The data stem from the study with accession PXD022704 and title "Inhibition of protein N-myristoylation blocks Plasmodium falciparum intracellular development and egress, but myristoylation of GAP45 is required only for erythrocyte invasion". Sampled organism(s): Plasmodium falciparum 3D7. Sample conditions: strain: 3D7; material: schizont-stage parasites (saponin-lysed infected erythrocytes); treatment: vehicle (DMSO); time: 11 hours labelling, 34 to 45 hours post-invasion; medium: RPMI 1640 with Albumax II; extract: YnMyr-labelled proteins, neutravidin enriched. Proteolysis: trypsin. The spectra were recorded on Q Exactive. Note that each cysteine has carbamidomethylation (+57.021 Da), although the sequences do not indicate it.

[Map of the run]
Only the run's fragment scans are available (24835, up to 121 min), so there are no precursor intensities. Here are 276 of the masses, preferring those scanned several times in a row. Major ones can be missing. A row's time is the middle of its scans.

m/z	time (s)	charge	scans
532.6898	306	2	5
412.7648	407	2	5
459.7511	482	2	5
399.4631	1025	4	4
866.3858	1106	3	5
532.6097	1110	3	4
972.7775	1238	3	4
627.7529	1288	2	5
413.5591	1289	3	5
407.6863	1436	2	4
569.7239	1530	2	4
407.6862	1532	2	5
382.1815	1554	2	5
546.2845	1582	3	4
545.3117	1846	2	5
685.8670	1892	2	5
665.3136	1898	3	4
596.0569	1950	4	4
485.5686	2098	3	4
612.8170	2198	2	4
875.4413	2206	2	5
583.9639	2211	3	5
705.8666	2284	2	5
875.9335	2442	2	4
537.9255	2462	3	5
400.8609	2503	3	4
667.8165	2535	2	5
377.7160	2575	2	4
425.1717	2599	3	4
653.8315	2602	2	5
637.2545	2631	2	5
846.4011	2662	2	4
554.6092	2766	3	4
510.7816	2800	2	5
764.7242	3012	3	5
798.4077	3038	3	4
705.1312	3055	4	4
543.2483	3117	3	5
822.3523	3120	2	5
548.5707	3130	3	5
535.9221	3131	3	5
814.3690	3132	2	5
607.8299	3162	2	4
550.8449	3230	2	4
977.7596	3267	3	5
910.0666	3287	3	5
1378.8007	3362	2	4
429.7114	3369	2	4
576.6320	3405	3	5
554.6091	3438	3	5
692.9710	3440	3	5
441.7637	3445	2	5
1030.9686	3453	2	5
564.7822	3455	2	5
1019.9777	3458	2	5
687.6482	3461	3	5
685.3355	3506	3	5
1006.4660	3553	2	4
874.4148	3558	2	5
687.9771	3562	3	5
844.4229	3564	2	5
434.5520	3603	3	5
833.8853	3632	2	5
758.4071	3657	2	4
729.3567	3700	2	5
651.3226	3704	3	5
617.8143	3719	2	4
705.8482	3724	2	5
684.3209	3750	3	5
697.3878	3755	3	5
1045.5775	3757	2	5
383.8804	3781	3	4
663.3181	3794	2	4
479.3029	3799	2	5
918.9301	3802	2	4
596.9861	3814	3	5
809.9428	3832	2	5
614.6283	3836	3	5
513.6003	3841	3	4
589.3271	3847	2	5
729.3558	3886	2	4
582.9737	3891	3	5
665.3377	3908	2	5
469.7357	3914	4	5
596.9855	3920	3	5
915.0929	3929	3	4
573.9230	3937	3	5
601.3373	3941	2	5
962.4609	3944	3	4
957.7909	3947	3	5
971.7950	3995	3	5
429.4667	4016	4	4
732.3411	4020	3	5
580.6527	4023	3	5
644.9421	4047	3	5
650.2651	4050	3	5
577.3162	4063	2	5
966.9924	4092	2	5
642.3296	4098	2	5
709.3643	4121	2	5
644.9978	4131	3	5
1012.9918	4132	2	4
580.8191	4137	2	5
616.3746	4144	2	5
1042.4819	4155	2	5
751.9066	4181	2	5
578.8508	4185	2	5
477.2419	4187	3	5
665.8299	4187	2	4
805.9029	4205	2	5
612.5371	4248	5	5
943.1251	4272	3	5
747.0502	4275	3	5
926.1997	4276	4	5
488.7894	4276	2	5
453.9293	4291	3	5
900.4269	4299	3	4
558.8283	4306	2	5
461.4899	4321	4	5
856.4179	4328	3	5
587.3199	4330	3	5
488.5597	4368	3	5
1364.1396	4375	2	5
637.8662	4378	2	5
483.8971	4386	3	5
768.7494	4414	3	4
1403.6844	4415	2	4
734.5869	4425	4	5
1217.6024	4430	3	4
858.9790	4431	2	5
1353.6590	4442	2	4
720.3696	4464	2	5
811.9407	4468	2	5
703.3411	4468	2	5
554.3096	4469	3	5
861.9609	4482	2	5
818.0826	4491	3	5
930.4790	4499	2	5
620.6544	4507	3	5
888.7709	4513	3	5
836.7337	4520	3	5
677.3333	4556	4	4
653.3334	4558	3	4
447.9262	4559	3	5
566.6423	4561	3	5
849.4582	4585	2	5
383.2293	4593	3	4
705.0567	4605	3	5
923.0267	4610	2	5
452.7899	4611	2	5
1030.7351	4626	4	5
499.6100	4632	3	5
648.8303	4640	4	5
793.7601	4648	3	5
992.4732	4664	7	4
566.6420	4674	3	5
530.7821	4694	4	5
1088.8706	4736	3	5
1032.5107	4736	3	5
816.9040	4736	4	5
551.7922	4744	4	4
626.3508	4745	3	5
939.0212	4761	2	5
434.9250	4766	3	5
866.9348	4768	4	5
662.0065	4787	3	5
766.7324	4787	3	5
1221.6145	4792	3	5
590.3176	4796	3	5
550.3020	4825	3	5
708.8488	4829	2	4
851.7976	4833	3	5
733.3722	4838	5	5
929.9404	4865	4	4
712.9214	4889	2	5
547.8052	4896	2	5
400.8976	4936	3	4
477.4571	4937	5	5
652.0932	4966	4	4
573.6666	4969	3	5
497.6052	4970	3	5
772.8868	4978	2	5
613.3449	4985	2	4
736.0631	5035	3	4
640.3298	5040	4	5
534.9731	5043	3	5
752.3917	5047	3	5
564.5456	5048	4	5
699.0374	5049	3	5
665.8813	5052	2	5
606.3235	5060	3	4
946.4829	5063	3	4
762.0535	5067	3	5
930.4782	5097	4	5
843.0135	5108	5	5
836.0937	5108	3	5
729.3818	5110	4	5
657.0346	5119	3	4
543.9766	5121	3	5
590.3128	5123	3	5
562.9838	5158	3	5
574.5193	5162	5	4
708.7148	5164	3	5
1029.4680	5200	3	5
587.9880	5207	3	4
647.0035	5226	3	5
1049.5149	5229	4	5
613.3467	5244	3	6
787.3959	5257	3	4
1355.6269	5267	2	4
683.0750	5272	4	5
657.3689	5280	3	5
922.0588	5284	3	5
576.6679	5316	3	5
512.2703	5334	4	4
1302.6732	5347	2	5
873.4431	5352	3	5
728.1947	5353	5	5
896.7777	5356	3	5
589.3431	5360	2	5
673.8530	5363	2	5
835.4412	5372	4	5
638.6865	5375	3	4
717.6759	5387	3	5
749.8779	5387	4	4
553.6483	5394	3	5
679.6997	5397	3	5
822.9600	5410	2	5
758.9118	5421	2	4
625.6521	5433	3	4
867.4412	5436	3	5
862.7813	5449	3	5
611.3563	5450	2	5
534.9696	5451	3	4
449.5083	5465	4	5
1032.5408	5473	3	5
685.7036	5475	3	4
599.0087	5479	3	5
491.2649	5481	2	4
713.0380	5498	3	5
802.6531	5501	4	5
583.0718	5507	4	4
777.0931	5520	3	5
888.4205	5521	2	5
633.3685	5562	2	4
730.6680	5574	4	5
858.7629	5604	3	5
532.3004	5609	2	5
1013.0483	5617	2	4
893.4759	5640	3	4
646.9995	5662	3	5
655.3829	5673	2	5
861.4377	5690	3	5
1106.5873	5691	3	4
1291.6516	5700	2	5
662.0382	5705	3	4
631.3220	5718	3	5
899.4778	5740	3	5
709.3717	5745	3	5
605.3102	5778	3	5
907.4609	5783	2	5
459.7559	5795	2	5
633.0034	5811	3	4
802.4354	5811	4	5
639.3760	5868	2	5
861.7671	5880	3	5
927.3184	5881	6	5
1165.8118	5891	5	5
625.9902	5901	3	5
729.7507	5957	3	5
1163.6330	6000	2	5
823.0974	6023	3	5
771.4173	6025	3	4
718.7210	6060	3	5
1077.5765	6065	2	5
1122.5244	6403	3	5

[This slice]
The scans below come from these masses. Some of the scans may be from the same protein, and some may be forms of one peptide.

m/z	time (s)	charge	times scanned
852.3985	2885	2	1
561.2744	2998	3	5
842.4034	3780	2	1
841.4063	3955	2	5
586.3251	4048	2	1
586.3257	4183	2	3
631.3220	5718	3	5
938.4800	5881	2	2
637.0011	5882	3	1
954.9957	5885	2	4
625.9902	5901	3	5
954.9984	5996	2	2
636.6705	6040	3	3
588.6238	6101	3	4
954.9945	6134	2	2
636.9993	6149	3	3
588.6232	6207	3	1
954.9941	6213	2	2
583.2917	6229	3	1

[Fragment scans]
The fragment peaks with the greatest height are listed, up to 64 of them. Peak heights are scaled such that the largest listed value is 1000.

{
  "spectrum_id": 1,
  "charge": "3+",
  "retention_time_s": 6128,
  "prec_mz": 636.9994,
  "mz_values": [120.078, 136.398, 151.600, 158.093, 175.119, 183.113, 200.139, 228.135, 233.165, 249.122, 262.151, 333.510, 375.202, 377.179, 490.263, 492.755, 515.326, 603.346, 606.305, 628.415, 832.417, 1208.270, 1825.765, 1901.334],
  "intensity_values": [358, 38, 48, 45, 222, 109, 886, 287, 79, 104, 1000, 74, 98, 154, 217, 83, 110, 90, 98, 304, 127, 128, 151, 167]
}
ID: NIFTFNLNLNDILN(deam)SR - low or NIFTFNLNLNDIIN(deam)SR - low
Identified fragments, taking the likeliest candidate:
ion	m/z
y1-NH3	158.09
y1	175.12
a2	200.14
b2	228.14
internal FT	249.12
y2	262.15
b3	375.20
y3	377.18
y4	490.26
y5	603.35
y7	832.42

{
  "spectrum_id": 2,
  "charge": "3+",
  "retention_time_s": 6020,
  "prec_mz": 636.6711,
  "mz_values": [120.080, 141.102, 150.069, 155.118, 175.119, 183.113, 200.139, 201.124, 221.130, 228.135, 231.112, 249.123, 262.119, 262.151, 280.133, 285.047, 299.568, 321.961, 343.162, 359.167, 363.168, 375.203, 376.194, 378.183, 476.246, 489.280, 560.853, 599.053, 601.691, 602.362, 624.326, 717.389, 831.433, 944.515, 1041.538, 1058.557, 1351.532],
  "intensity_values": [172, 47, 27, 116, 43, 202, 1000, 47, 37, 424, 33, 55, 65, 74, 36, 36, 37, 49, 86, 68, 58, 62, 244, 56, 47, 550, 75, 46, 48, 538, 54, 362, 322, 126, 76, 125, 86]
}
ID: NIFTFNLNLNDILNSR - low or NIFTFNLNLNDIINSR - low
Identified fragments, taking the likeliest candidate:
ion	m/z
immonium F	120.08
y1	175.12
a2	200.14
internal FT-CO	221.13
b2	228.14
internal FT-H2O	231.11
internal FT	249.12
internal FN	262.12
y2	262.15
internal LND	343.16
y3-NH3	359.17
internal TFN	363.17
b3	375.20
y3	376.19
b4	476.25
y4	489.28
y5	602.36
y6	717.39
y7	831.43
y8	944.52
y9-NH3	1041.54
y9	1058.56

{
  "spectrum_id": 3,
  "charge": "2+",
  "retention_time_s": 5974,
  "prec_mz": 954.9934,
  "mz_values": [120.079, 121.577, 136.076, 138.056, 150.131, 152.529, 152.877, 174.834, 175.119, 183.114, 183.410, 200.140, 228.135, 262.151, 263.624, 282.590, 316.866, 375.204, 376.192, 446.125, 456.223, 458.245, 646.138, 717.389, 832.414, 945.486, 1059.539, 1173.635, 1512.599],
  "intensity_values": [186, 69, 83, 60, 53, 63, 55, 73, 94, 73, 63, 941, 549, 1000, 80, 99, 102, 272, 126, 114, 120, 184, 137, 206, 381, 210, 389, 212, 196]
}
ID: NIFTFNLNLN(deam)DILNSR - low or NIFTFNLNLN(deam)DIINSR - low
Identified fragments, taking the likeliest candidate:
ion	m/z
immonium F	120.08
y1	175.12
a2	200.14
b2	228.14
y2	262.15
b3	375.20
y3	376.19
b4-H2O	458.25
y6	717.39
y7	832.41
y8	945.49
y9	1059.54

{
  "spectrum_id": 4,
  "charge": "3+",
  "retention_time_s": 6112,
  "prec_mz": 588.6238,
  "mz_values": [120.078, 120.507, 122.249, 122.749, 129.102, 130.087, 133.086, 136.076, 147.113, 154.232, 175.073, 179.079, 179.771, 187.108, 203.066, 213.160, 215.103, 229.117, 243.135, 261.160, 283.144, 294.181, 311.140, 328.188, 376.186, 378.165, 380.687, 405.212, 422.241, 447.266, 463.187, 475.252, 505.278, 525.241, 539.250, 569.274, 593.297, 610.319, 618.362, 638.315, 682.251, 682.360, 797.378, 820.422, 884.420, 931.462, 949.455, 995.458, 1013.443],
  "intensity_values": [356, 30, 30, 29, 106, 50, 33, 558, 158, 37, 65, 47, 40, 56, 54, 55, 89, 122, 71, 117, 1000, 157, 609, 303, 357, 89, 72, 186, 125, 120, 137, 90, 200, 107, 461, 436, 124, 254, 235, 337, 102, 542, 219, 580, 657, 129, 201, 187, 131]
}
ID: YFLDVLESDLM(ox)QFK - very high
Identified fragments:
ion	m/z
immonium F	120.08
y1-H2O	129.10
y1-NH3	130.09
immonium Y	136.08
y1	147.11
internal SD-CO	175.07
internal DV-CO	187.11
internal SD	203.07
internal VL	213.16
internal DV	215.10
internal LD	229.12
internal LE	243.14
internal FL	261.16
a2	283.14
y2	294.18
b2	311.14
internal LDV	328.19
internal FLD	376.19
y3-NH3	405.21
y3	422.24
internal SDLM(ox)	463.19
internal FLDV	475.25
y4-CH4SO	505.28
b4	539.25
y4	569.27
y5-CH4SO	618.36
b5	638.32
y5	682.36
y6	797.38
y7-CH4SO	820.42
y7	884.42
b8-H2O	949.46
y8-H2O	995.46

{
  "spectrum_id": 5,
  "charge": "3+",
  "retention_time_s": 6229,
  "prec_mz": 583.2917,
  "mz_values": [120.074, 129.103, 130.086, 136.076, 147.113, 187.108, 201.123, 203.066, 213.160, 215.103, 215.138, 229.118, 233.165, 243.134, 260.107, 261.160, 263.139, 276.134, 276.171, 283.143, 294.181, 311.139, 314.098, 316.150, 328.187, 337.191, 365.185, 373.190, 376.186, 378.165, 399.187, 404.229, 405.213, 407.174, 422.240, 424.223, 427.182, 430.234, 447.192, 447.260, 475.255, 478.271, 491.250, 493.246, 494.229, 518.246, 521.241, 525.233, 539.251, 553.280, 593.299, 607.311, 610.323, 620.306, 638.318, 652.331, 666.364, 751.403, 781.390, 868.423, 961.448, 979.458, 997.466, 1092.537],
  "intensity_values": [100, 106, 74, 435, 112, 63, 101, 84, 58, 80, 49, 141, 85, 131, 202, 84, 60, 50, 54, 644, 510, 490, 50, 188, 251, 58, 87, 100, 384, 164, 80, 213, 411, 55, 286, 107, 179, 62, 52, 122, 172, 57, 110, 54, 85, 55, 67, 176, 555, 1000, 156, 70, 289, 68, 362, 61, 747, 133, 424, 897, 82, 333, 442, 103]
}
Against scan 4, this peptide measures about 16.00 Da lighter. The peaks in common include scan 4's b2, b4, b5, y1, y2 and y3. Moved by the same mass: that scan's y4 to 553.28, y5 to 666.36, y6 to 781.39, y7 to 868.42.
ID: YFLDVLESDLMQFK - very high
Identified fragments:
ion	m/z
y1-H2O	129.10
y1-NH3	130.09
immonium Y	136.08
y1	147.11
internal DV-CO	187.11
internal LD-CO	201.12
internal SD	203.07
internal VL	213.16
internal DV	215.10
internal LE-CO	215.14
internal LD	229.12
internal FL-CO	233.17
internal LE	243.13
internal MQ	260.11
internal FL	261.16
internal QF	276.13
y2-H2O	276.17
a2	283.14
y2	294.18
b2	311.14
internal SDL	316.15
internal LDV	328.19
internal LMQ	373.19
internal FLD	376.19
y3-H2O	404.23
y3-NH3	405.21
internal MQF	407.17
y3	422.24
b3	424.22
internal SDLM	447.19
internal FLDV	475.26
b4-H2O	521.24
b4	539.25
y4	553.28
a5	610.32
b5-H2O	620.31
b5	638.32
y5	666.36
b6	751.40
y6	781.39
y7	868.42
y8-H2O	979.46
y8	997.47
y9-H2O	1092.54

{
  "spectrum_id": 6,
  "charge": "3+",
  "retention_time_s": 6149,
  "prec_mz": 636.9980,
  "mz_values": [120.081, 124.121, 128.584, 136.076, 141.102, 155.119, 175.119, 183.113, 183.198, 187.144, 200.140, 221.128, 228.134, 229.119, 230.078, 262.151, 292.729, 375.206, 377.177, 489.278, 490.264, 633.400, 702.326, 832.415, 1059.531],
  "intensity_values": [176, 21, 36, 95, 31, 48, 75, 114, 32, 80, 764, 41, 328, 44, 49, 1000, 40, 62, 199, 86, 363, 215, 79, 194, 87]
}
ID: NIFTFNLNLNDILN(deam)SR - low or NIFTFNLNLNDIIN(deam)SR - low
Identified fragments, taking the likeliest candidate:
ion	m/z
immonium F	120.08
y1	175.12
a2	200.14
b2	228.13
internal DI	229.12
internal ND	230.08
y2	262.15
b3	375.21
y3	377.18
y4	490.26
y7	832.42
y9	1059.53

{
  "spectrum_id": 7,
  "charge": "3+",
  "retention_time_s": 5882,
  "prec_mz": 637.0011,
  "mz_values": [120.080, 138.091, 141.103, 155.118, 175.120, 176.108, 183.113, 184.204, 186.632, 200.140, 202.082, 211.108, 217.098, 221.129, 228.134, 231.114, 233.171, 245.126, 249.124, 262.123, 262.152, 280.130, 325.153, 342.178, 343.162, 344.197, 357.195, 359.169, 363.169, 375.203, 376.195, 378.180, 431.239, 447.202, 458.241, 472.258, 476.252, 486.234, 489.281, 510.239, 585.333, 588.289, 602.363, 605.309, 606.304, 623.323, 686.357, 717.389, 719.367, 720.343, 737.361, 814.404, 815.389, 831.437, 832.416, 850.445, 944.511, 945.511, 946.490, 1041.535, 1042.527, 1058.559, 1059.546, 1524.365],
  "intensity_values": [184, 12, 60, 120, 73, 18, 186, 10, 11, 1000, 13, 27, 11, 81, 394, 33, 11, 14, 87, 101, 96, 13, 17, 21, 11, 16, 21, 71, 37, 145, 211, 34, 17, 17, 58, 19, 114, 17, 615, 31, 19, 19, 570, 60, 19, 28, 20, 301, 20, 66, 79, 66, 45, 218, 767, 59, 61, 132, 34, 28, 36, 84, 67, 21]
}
ID: NIFTFNLNLN(deam)DILNSR - low or NIFTFNLNLN(deam)DIINSR - low
Identified fragments, taking the likeliest candidate:
ion	m/z
immonium F	120.08
y1	175.12
a2	200.14
internal NS	202.08
b2-NH3	211.11
internal FT-CO	221.13
b2	228.13
internal FT-H2O	231.11
y2-NH3	245.13
internal FT	249.12
y2	262.15
internal NLN	342.18
internal NLN(deam)	343.16
b3-H2O	357.20
y3-NH3	359.17
internal TFN	363.17
b3	375.20
y3	376.20
b4-H2O	458.24
y4-NH3	472.26
b4	476.25
y4	489.28
internal FTFN	510.24
y5-NH3	585.33
y5	602.36
b5-H2O	605.31
b5	623.32
y6	717.39
b6-NH3	720.34
b6	737.36
y7-H2O	814.40
y7-NH3	815.39
y7	832.42
b7	850.45
y8	945.51
b8-H2O	946.49
y9-H2O	1041.54
y9-NH3	1042.53
y9	1059.55

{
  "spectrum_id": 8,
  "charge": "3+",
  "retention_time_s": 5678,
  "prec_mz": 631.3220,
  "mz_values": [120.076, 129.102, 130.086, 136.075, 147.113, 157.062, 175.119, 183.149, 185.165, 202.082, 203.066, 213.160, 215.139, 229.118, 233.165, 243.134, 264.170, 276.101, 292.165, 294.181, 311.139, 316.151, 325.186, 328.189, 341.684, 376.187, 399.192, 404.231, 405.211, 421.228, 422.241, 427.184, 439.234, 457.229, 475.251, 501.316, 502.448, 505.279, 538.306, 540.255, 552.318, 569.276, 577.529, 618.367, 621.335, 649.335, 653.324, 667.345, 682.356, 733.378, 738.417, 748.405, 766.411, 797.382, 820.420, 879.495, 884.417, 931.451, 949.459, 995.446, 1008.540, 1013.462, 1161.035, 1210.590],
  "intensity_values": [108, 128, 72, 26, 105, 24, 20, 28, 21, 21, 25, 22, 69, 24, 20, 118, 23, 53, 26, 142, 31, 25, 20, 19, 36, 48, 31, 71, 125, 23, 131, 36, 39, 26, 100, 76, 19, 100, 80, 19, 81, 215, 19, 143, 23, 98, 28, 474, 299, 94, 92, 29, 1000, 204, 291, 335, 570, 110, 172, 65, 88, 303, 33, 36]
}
Compared with scan 4, the neutral mass is about 128.09 Da heavier. The peaks in common include scan 4's y1, y2, y3, y4, y5, y6 and y7. Moved by the same mass: scan 4's b2 to 439.23 (b3 here), b4 to 667.35 (b5 here), b5 to 766.41 (b6 here).
ID: KYFLDVLESDLM(ox)QFK - very high
Identified fragments:
ion	m/z
y1-H2O	129.10
y1-NH3	130.09
immonium Y	136.08
y1	147.11
internal VL-CO	185.17
internal SD	203.07
internal VL	213.16
internal LE-CO	215.14
internal LD	229.12
internal LE	243.13
a2	264.17
internal M(ox)Q	276.10
b2	292.17
y2	294.18
internal YF	311.14
internal SDL	316.15
internal LDV	328.19
y5^2	341.68
internal FLD	376.19
y6^2	399.19
y3-H2O	404.23
y3-NH3	405.21
b3-H2O	421.23
y3	422.24
b3	439.23
internal DVLE	457.23
y4-CH4SO	505.28
b4	552.32
y4	569.28
b5-H2O	649.34
b5	667.35
y5	682.36
a6	738.42
b6-H2O	748.41
b6	766.41
y6	797.38
y7-CH4SO	820.42
b7	879.50
y7	884.42
y8-CH4SO	949.46
y8-H2O	995.45
b8	1008.54
y8	1013.46
b10	1210.59

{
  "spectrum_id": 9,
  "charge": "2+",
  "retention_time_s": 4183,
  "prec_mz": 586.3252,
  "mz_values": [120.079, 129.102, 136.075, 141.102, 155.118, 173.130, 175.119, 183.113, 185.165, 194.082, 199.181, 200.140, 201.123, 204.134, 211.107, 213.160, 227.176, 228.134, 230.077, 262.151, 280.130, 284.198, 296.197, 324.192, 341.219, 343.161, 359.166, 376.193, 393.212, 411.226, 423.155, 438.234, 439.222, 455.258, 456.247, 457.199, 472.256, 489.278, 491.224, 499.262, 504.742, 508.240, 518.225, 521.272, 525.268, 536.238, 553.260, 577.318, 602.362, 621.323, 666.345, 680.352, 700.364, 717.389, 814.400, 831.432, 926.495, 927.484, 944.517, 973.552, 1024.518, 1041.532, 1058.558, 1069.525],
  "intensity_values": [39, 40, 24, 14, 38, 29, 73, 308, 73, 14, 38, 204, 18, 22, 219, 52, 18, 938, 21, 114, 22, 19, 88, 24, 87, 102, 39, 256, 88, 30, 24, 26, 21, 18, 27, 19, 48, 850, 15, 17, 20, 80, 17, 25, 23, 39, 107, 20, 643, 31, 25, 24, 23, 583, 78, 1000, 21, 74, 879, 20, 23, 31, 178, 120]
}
ID: LNLNDILNSR - low or LNLNDIINSR - low
Identified fragments, taking the likeliest candidate:
ion	m/z
y1	175.12
internal IL-CO	199.18
a2	200.14
b2-NH3	211.11
internal IL	227.18
b2	228.13
internal ND	230.08
y2	262.15
b3-NH3	324.19
b3	341.22
internal LND	343.16
y3-NH3	359.17
y3	376.19
b4-NH3	438.23
b4	455.26
internal LNDI	456.25
y4-NH3	472.26
y4	489.28
y9-NH3^2	521.27
b5-NH3	553.26
prec-H2O^2	577.32
y5	602.36
b6-NH3	666.35
y6-NH3	700.36
y6	717.39
y7-NH3	814.40
y7	831.43
y8-NH3	927.48
y8	944.52
y9-NH3	1041.53
y9	1058.56

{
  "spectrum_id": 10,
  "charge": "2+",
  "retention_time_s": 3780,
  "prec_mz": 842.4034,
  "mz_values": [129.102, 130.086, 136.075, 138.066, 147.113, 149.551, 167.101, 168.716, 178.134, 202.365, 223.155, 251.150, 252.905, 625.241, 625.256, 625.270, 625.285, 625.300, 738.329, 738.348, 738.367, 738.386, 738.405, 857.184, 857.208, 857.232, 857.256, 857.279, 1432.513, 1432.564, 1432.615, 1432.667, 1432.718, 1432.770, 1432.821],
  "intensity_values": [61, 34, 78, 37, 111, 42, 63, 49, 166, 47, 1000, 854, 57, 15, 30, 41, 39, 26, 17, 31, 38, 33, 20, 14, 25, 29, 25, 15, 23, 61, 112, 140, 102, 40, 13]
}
ID: HISSDEYIIEDSFK picked at isotope +1 - moderate
Identified fragments:
ion	m/z
y1-H2O	129.10
y1-NH3	130.09
immonium Y	136.08
y1	147.11
a2	223.16
b2	251.15
y5	625.29
y6	738.37
y12	1432.67

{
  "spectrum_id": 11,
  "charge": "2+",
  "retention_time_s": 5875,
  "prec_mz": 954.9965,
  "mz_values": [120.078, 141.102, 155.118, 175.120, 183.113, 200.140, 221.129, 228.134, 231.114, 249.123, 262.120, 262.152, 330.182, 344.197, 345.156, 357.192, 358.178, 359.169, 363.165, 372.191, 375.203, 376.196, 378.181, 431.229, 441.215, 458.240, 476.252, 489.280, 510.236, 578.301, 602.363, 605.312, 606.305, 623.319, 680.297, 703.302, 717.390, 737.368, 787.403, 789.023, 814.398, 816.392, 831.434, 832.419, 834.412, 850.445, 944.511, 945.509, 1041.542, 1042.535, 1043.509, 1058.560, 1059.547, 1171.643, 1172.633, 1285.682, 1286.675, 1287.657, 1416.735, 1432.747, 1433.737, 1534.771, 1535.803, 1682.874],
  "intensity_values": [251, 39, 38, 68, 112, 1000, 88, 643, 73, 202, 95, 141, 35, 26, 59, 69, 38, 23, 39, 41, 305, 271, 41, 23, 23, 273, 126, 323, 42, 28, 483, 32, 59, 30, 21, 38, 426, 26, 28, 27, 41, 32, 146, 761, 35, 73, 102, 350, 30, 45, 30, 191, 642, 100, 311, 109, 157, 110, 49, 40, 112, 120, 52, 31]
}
ID: NIFTFNLNLN(deam)DILNSR - low or NIFTFNLNLN(deam)DIINSR - low
Identified fragments, taking the likeliest candidate:
ion	m/z
immonium F	120.08
y1	175.12
a2	200.14
internal FT-CO	221.13
b2	228.13
internal FT-H2O	231.11
internal FT	249.12
internal FN	262.12
y2	262.15
internal TFN-H2O	345.16
b3-H2O	357.19
b3-NH3	358.18
y3-NH3	359.17
internal TFN	363.17
b3	375.20
y3	376.20
b4-H2O	458.24
b4	476.25
y4	489.28
internal FTFN	510.24
y10-NH3^2	578.30
y5	602.36
b5-H2O	605.31
b5	623.32
y6	717.39
b6	737.37
y7-H2O	814.40
y7	832.42
b7	850.45
y8	945.51
y9-H2O	1041.54
y9-NH3	1042.54
y9	1059.55
y10	1172.63
y11	1286.68
y12-NH3	1416.74
y12	1433.74
y13	1534.77

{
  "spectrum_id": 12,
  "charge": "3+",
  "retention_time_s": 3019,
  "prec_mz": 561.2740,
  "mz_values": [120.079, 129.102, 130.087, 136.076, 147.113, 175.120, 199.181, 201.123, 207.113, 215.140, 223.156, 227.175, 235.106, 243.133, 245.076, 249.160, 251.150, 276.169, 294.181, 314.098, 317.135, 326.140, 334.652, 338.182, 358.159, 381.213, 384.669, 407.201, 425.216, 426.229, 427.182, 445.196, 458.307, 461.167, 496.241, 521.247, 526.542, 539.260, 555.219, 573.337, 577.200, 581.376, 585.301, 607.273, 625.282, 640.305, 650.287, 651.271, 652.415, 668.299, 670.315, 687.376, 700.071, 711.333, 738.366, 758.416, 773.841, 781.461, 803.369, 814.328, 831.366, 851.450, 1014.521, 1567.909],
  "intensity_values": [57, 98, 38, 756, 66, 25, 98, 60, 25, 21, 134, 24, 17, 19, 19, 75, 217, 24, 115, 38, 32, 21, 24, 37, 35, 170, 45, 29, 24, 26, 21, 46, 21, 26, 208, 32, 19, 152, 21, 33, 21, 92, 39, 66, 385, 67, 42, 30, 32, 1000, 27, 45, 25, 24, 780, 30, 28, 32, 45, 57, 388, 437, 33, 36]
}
ID: HISSNEYIIEDSFK - very high
Identified fragments:
ion	m/z
immonium F	120.08
y1-H2O	129.10
y1-NH3	130.09
immonium Y	136.08
y1	147.11
internal II-CO	199.18
internal IS	201.12
internal SF-CO	207.11
internal IE-CO	215.14
a2	223.16
internal II	227.18
internal SF	235.11
internal IE	243.13
internal ED	245.08
b2	251.15
y2-H2O	276.17
y2	294.18
b6-NH3^2	326.14
b6^2	334.65
b3	338.18
internal IED	358.16
y3	381.21
b4-H2O	407.20
b4	425.22
y7^2	426.23
internal IEDS	445.20
y4	496.24
b5-H2O	521.25
b5	539.26
y5-H2O	607.27
y5	625.28
a6	640.31
b6-H2O	650.29
b6-NH3	651.27
b6	668.30
y6	738.37
a7	803.37
b7	831.37
y7	851.45
y8	1014.52

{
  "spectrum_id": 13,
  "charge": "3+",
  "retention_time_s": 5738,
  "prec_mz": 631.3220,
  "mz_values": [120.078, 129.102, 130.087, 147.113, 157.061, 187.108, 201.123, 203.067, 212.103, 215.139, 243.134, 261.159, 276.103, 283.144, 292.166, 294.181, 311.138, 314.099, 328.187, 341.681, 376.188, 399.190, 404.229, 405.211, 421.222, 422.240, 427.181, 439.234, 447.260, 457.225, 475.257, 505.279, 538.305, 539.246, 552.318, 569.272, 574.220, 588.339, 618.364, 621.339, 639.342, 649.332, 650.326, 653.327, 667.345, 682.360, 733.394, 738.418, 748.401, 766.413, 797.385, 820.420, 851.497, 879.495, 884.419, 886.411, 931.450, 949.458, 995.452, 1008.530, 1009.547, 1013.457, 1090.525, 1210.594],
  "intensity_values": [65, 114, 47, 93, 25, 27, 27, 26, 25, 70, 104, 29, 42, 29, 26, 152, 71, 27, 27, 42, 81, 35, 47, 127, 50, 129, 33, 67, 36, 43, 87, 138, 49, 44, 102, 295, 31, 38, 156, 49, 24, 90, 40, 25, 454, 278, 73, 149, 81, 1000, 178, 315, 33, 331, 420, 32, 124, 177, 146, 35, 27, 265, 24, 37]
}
Same precursor as scan 8. The peaks in common include scan 8's y2, y3, y4, y5, y5^2, y6, y7 and y8.
ID: KYFLDVLESDLM(ox)QFK - very high
Identified fragments:
ion	m/z
immonium F	120.08
y1-H2O	129.10
y1-NH3	130.09
y1	147.11
internal SD	203.07
internal LE-CO	215.14
internal LE	243.13
internal FL	261.16
internal M(ox)Q	276.10
internal YF-CO	283.14
b2	292.17
y2	294.18
internal YF	311.14
internal LDV	328.19
y5^2	341.68
internal FLD	376.19
y3-H2O	404.23
y3-NH3	405.21
b3-H2O	421.22
y3	422.24
b3	439.23
internal FLDV	475.26
y4-CH4SO	505.28
internal YFLD	539.25
b4	552.32
y4	569.27
y5-CH4SO	618.36
b5-H2O	649.33
b5-NH3	650.33
b5	667.35
y5	682.36
a6	738.42
b6-H2O	748.40
b6	766.41
y6	797.39
y7-CH4SO	820.42
a7	851.50
b7	879.50
y7	884.42
y8-CH4SO	949.46
y8-H2O	995.45
b8	1008.53
y8	1013.46
b10	1210.59

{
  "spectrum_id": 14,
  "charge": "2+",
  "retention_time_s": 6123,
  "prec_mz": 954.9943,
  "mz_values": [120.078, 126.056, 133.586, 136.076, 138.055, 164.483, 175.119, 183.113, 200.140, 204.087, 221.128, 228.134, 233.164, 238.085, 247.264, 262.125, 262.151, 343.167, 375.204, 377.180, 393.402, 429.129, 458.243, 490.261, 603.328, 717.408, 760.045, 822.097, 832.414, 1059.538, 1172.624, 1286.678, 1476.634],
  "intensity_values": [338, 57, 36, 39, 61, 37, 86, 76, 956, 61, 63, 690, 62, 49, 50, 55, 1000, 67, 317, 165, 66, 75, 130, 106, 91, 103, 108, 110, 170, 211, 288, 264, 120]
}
ID: NIFTFNLNLNDILN(deam)SR - low or NIFTFNLNLNDIIN(deam)SR - low
Identified fragments, taking the likeliest candidate:
ion	m/z
immonium F	120.08
y1	175.12
a2	200.14
b2	228.13
y2	262.15
b3	375.20
y3	377.18
b4-H2O	458.24
y4	490.26
y7	832.41
y9	1059.54
y10	1172.62
y11	1286.68

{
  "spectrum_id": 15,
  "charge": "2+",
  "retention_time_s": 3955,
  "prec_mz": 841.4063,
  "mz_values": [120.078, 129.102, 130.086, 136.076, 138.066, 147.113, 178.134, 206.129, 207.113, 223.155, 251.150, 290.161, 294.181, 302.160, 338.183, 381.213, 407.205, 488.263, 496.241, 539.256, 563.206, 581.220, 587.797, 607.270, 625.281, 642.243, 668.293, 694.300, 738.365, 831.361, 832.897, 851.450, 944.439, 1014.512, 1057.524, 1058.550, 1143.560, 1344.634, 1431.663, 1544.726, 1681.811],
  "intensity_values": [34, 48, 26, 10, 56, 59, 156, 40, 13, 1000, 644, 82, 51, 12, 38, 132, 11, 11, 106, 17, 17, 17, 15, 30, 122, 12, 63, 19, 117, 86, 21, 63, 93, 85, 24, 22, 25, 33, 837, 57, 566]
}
The same neutral mass as scan 12, at another charge, but 16 min later. Recurring here: that scan's y1, y2, y3, y4, y5, y6, y7 and y8.
ID: HISSNEYIIEDSFK - very high
Identified fragments:
ion	m/z
immonium F	120.08
y1-H2O	129.10
y1-NH3	130.09
immonium Y	136.08
y1	147.11
a2	223.16
b2	251.15
y2	294.18
b3	338.18
y3	381.21
b4-H2O	407.21
y4	496.24
b5	539.26
y5-H2O	607.27
y5	625.28
b6	668.29
y6	738.37
b7	831.36
prec-NH3^2	832.90
y7	851.45
b8	944.44
y8	1014.51
b9	1057.52
y9	1143.56
y11	1344.63
y12	1431.66
prec	1681.81

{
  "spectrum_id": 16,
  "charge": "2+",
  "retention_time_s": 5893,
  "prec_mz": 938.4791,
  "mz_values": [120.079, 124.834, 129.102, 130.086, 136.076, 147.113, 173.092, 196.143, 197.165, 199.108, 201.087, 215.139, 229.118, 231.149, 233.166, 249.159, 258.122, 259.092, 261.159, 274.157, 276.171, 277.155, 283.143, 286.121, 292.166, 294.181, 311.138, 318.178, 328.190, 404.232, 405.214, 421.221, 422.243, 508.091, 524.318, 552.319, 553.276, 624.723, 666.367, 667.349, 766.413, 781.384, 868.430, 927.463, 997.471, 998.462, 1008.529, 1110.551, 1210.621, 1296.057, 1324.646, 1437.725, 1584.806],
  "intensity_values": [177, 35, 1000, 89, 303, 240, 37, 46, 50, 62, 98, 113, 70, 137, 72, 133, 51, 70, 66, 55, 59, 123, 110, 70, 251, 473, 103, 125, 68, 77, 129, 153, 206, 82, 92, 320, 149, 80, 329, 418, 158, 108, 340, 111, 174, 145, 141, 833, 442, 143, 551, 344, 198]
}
Compared with scan 8, the neutral mass is about 16.00 Da lighter. Shared peaks include that scan's b2, b4, b5, b6, b8, y1, y2 and y3. Moved by the same mass: that scan's y4 to 553.28, y5 to 666.37, y6 to 781.38, y7 to 868.43, y8 to 997.47.
ID: KYFLDVLESDLMQFK - very high
Identified fragments:
ion	m/z
immonium F	120.08
y1-H2O	129.10
y1-NH3	130.09
immonium Y	136.08
y1	147.11
internal LD	229.12
internal FL-CO	233.17
internal FL	261.16
b2-H2O	274.16
y2-H2O	276.17
y2-NH3	277.16
internal YF-CO	283.14
b2	292.17
y2	294.18
internal YF	311.14
internal LDV	328.19
y3-H2O	404.23
y3-NH3	405.21
b3-H2O	421.22
y3	422.24
b4	552.32
y4	553.28
y5	666.37
b5	667.35
b6	766.41
y6	781.38
y7	868.43
y8	997.47
b8	1008.53
y9	1110.55
b10	1210.62
y11	1324.65
y12	1437.73
y13	1584.81

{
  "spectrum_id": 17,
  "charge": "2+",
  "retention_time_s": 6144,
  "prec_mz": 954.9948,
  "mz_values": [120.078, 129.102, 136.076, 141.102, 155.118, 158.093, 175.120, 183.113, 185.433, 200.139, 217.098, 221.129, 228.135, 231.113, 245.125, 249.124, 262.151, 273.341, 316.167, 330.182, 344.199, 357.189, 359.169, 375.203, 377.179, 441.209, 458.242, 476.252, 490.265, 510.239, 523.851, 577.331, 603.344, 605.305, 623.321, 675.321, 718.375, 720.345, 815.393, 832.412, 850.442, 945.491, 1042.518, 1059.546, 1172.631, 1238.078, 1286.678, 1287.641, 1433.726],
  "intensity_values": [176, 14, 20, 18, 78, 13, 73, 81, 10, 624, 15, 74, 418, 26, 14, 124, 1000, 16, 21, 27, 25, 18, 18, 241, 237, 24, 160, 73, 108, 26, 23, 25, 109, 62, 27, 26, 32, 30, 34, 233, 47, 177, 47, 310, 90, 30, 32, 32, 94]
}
ID: NIFTFNLNLNDILN(deam)SR - low or NIFTFNLNLNDIIN(deam)SR - low
Identified fragments, taking the likeliest candidate:
ion	m/z
immonium F	120.08
y1-NH3	158.09
y1	175.12
a2	200.14
internal FT-CO	221.13
b2	228.14
internal FT-H2O	231.11
y2-NH3	245.13
internal FT	249.12
y2	262.15
b3-H2O	357.19
y3-H2O	359.17
b3	375.20
y3	377.18
b4-H2O	458.24
b4	476.25
y4	490.27
internal FTFN	510.24
y5	603.34
b5-H2O	605.31
b5	623.32
y6	718.38
b6-NH3	720.35
y7-NH3	815.39
y7	832.41
b7	850.44
y8	945.49
y9-NH3	1042.52
y9	1059.55
y10	1172.63
y11	1286.68
y12	1433.73

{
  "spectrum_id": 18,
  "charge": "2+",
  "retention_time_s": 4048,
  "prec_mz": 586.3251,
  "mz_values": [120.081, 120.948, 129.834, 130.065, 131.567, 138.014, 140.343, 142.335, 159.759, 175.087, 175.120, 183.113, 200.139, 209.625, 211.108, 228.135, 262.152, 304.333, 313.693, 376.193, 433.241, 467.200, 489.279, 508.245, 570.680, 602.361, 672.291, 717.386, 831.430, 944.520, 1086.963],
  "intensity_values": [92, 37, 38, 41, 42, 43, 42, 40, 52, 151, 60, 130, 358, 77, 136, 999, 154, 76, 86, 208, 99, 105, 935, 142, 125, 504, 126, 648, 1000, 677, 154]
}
ID: LNLNDILNSR - low or LNLNDIINSR - low
Identified fragments, taking the likeliest candidate:
ion	m/z
y1	175.12
a2	200.14
b2-NH3	211.11
b2	228.14
y2	262.15
y3	376.19
y4	489.28
y5	602.36
y6	717.39
y7	831.43
y8	944.52

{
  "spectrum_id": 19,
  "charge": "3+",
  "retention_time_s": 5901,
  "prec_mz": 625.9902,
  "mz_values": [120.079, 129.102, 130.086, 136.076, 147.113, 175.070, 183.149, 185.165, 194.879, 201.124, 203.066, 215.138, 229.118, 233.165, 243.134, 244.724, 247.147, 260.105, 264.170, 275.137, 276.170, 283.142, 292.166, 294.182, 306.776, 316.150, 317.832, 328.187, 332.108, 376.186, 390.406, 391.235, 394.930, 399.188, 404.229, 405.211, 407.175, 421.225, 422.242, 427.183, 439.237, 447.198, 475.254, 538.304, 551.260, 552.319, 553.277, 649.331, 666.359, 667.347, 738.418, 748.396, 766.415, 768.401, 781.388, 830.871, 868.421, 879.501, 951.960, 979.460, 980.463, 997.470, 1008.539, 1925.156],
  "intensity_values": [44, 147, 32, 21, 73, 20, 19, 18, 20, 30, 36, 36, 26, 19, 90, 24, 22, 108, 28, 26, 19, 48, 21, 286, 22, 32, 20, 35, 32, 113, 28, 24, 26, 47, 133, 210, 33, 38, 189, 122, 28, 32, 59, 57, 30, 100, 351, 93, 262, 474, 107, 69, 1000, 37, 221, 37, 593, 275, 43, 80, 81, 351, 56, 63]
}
The same neutral mass as scan 16, at another charge and at about the same time. Recurring here: that scan's y1, y2, y3, y4, y5, y6, y7 and y8.
ID: KYFLDVLESDLMQFK - very high
Identified fragments:
ion	m/z
immonium F	120.08
y1-H2O	129.10
y1-NH3	130.09
immonium Y	136.08
y1	147.11
internal SD-CO	175.07
internal LD-CO	201.12
internal SD	203.07
internal LE-CO	215.14
internal LD	229.12
internal LE	243.13
internal MQ	260.11
a2	264.17
b2-NH3	275.14
y2-H2O	276.17
b2	292.17
y2	294.18
internal SDL	316.15
internal LDV	328.19
internal ESD	332.11
internal FLD	376.19
y3-H2O	404.23
y3-NH3	405.21
internal MQF	407.18
b3-H2O	421.23
y3	422.24
b3	439.24
internal FLDV	475.25
b4	552.32
y4	553.28
b5-H2O	649.33
y5	666.36
b5	667.35
a6	738.42
b6-H2O	748.40
b6	766.42
y6	781.39
y7	868.42
b7	879.50
y8-H2O	979.46
y8-H2O+i	980.46
y8	997.47
b8	1008.54

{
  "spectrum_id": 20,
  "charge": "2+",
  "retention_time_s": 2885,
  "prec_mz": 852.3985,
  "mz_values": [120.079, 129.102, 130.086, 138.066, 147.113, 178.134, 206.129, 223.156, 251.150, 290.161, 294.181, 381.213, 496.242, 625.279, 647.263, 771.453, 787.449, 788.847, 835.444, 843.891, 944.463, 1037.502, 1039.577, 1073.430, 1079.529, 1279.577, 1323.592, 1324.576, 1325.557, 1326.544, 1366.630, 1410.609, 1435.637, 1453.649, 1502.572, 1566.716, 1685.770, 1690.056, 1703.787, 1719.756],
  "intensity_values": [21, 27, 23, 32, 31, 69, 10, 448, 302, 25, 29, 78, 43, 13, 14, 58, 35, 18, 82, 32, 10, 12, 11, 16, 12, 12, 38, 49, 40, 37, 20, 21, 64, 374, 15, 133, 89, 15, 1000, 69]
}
Compared with scan 12, the neutral mass is about 21.98 Da heavier. Shared peaks include scan 12's b2, y1, y2, y3, y4 and y5.
ID: HISSNEYIIEDSFK, carrying a sodium ion in place of a proton (+21.982 Da) at an undetermined site - high
Identified fragments:
ion	m/z
immonium F	120.08
y1-H2O	129.10
y1-NH3	130.09
y1	147.11
a2	223.16
b2	251.15
y2	294.18
y3	381.21
y4	496.24
y5	625.28
prec-NH3^2	843.89
b9	1079.53
y10	1279.58
b11	1323.59
y11	1366.63
b12	1410.61
y12-H2O	1435.64
y12	1453.65
y13	1566.72
prec	1703.79

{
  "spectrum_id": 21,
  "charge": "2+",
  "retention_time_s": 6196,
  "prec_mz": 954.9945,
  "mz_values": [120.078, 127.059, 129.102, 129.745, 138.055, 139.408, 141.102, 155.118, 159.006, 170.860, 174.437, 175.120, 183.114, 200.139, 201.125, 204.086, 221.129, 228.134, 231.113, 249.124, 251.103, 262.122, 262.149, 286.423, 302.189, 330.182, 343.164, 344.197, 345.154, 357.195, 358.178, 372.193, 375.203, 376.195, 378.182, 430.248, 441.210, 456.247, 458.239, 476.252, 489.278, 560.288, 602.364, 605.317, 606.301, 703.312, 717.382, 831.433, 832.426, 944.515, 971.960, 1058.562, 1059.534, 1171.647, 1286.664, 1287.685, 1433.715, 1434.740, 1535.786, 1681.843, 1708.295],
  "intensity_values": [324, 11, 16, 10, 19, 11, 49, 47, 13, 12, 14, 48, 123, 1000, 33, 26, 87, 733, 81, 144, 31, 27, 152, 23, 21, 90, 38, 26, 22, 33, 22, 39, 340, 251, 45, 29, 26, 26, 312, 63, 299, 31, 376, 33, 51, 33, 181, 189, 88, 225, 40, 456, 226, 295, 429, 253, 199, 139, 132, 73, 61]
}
ID: NIFTFN(deam)LNLNDILNSR - low or NIFTFN(deam)LNLNDIINSR - low
Identified fragments, taking the likeliest candidate:
ion	m/z
immonium F	120.08
y1	175.12
a2	200.14
internal FT-CO	221.13
b2	228.13
internal FT-H2O	231.11
internal FT	249.12
y2	262.15
internal N(deam)LN	343.16
b3-H2O	357.20
b3-NH3	358.18
b3	375.20
y3	376.20
internal N(deam)LNL	456.25
b4-H2O	458.24
b4	476.25
y4	489.28
y5	602.36
b5-H2O	605.32
b5-NH3	606.30
y6	717.38
y7	831.43
y14-H2O^2	832.43
y8	944.52
y9	1058.56
y10	1171.65
y11	1286.66
y12	1433.72
y14	1681.84

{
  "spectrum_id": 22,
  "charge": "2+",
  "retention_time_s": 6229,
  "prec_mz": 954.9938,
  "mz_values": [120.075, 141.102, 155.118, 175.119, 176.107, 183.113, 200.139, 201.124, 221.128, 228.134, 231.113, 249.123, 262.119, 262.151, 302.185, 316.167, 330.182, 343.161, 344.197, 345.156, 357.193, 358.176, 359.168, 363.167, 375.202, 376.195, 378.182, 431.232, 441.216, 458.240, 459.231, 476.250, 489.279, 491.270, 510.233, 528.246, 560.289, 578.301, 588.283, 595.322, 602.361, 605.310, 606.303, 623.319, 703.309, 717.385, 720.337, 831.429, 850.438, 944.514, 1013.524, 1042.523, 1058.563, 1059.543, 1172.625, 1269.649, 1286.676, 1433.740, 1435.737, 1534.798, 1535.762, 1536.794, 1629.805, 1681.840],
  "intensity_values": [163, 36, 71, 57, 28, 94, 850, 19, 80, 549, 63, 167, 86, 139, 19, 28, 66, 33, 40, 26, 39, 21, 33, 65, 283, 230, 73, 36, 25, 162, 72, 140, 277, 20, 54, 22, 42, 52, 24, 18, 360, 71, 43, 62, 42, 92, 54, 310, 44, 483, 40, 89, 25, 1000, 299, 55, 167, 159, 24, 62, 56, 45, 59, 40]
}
ID: NIFTFNLN(deam)LNDILNSR - low or NIFTFNLN(deam)LNDIINSR - low
Identified fragments, taking the likeliest candidate:
ion	m/z
y1	175.12
a2	200.14
internal FT-CO	221.13
b2	228.13
internal FT-H2O	231.11
internal FT	249.12
internal FN	262.12
y2	262.15
internal NLN(deam)	343.16
internal TFN-H2O	345.16
b3-H2O	357.19
b3-NH3	358.18
y3-NH3	359.17
internal TFN	363.17
b3	375.20
y3	376.20
b4-H2O	458.24
b4	476.25
y4	489.28
internal FTFN	510.23
y10-NH3^2	578.30
a5	595.32
y5	602.36
b5-H2O	605.31
b5	623.32
y6	717.39
b6-NH3	720.34
y7	831.43
b7	850.44
y8	944.51
y9-NH3	1042.52
y9	1059.54
y10	1172.63
y11-NH3	1269.65
y11	1286.68
y12	1433.74
y13	1534.80
y14	1681.84

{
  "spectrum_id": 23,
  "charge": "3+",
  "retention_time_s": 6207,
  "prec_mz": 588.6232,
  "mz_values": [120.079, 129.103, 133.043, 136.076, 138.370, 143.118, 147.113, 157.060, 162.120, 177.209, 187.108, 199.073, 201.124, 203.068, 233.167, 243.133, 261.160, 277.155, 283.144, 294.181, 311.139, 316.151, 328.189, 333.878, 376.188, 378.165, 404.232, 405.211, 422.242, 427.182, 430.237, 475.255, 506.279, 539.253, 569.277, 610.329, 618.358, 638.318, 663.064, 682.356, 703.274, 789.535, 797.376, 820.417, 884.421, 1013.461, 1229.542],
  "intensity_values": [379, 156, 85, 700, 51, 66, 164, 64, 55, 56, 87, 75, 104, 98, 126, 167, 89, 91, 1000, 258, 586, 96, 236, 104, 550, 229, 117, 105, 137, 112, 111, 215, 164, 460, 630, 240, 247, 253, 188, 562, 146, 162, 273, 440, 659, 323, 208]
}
Same precursor as scan 4, but 2 min later. Shared peaks include that scan's b4, b5, y1, y2, y3, y4, y5 and y7.
ID: YFLDVLESDLM(ox)QFK - very high
Identified fragments:
ion	m/z
immonium F	120.08
y1-H2O	129.10
immonium Y	136.08
y1	147.11
internal SD	203.07
internal FL-CO	233.17
internal LE	243.13
internal FL	261.16
y2-NH3	277.16
a2	283.14
y2	294.18
b2	311.14
internal SDL	316.15
internal LDV	328.19
internal FLD	376.19
y3-H2O	404.23
y3-NH3	405.21
y3	422.24
internal FLDV	475.26
b4	539.25
y4	569.28
a5	610.33
y5-CH4SO	618.36
b5	638.32
y5	682.36
y7-CH4SO	820.42
y7	884.42
y8	1013.46

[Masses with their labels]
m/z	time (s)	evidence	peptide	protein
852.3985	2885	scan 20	HISSNEYIIEDSFK with a sodium ion in place of a proton (+21.982 Da); the site is not settled	MSP1
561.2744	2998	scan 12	HISSNEYIIEDSFK	MSP1
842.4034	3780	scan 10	HISSDEYIIEDSFK picked at isotope +1 (uncertain)	MSP1 (or a close relative), if the peptide is right
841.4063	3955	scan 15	HISSNEYIIEDSFK	MSP1
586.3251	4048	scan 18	LNLNDILNSR (I or L uncertain)	MSP1
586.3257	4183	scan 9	LNLNDILNSR (I or L uncertain)	MSP1
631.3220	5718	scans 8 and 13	KYFLDVLESDLM(ox)QFK	MSP1
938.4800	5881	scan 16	KYFLDVLESDLMQFK	MSP1
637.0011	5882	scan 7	NIFTFNLNLN(deam)DILNSR (I or L uncertain)	MSP1
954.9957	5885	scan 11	NIFTFNLNLN(deam)DILNSR (I or L uncertain)	MSP1
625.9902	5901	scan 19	KYFLDVLESDLMQFK	MSP1
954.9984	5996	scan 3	NIFTFNLNLN(deam)DILNSR (I or L uncertain)	MSP1
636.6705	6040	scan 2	NIFTFNLNLNDILNSR (I or L uncertain)	MSP1
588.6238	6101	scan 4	YFLDVLESDLM(ox)QFK	MSP1
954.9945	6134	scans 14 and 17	NIFTFNLNLNDILN(deam)SR (I or L uncertain)	MSP1
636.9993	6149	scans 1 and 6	NIFTFNLNLNDILN(deam)SR (I or L uncertain)	MSP1
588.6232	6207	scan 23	YFLDVLESDLM(ox)QFK	MSP1
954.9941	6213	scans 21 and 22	NIFTFNLN(deam)LNDILNSR (I or L uncertain)	MSP1
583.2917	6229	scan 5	YFLDVLESDLMQFK	MSP1

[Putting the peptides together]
- Scans 1, 2, 3, 4, 5, 6, 7, 8, 9, 11, 12, 13, 14, 15, 16, 17, 18, 19, 20, 21, 22 and 23: 5 peptides of Merozoite surface protein 1 (MSP1, Q8I0U8). These scans cover residues 1365-1380 and 1385-1413 of its 1720 residues. Scan 10 may belong here too.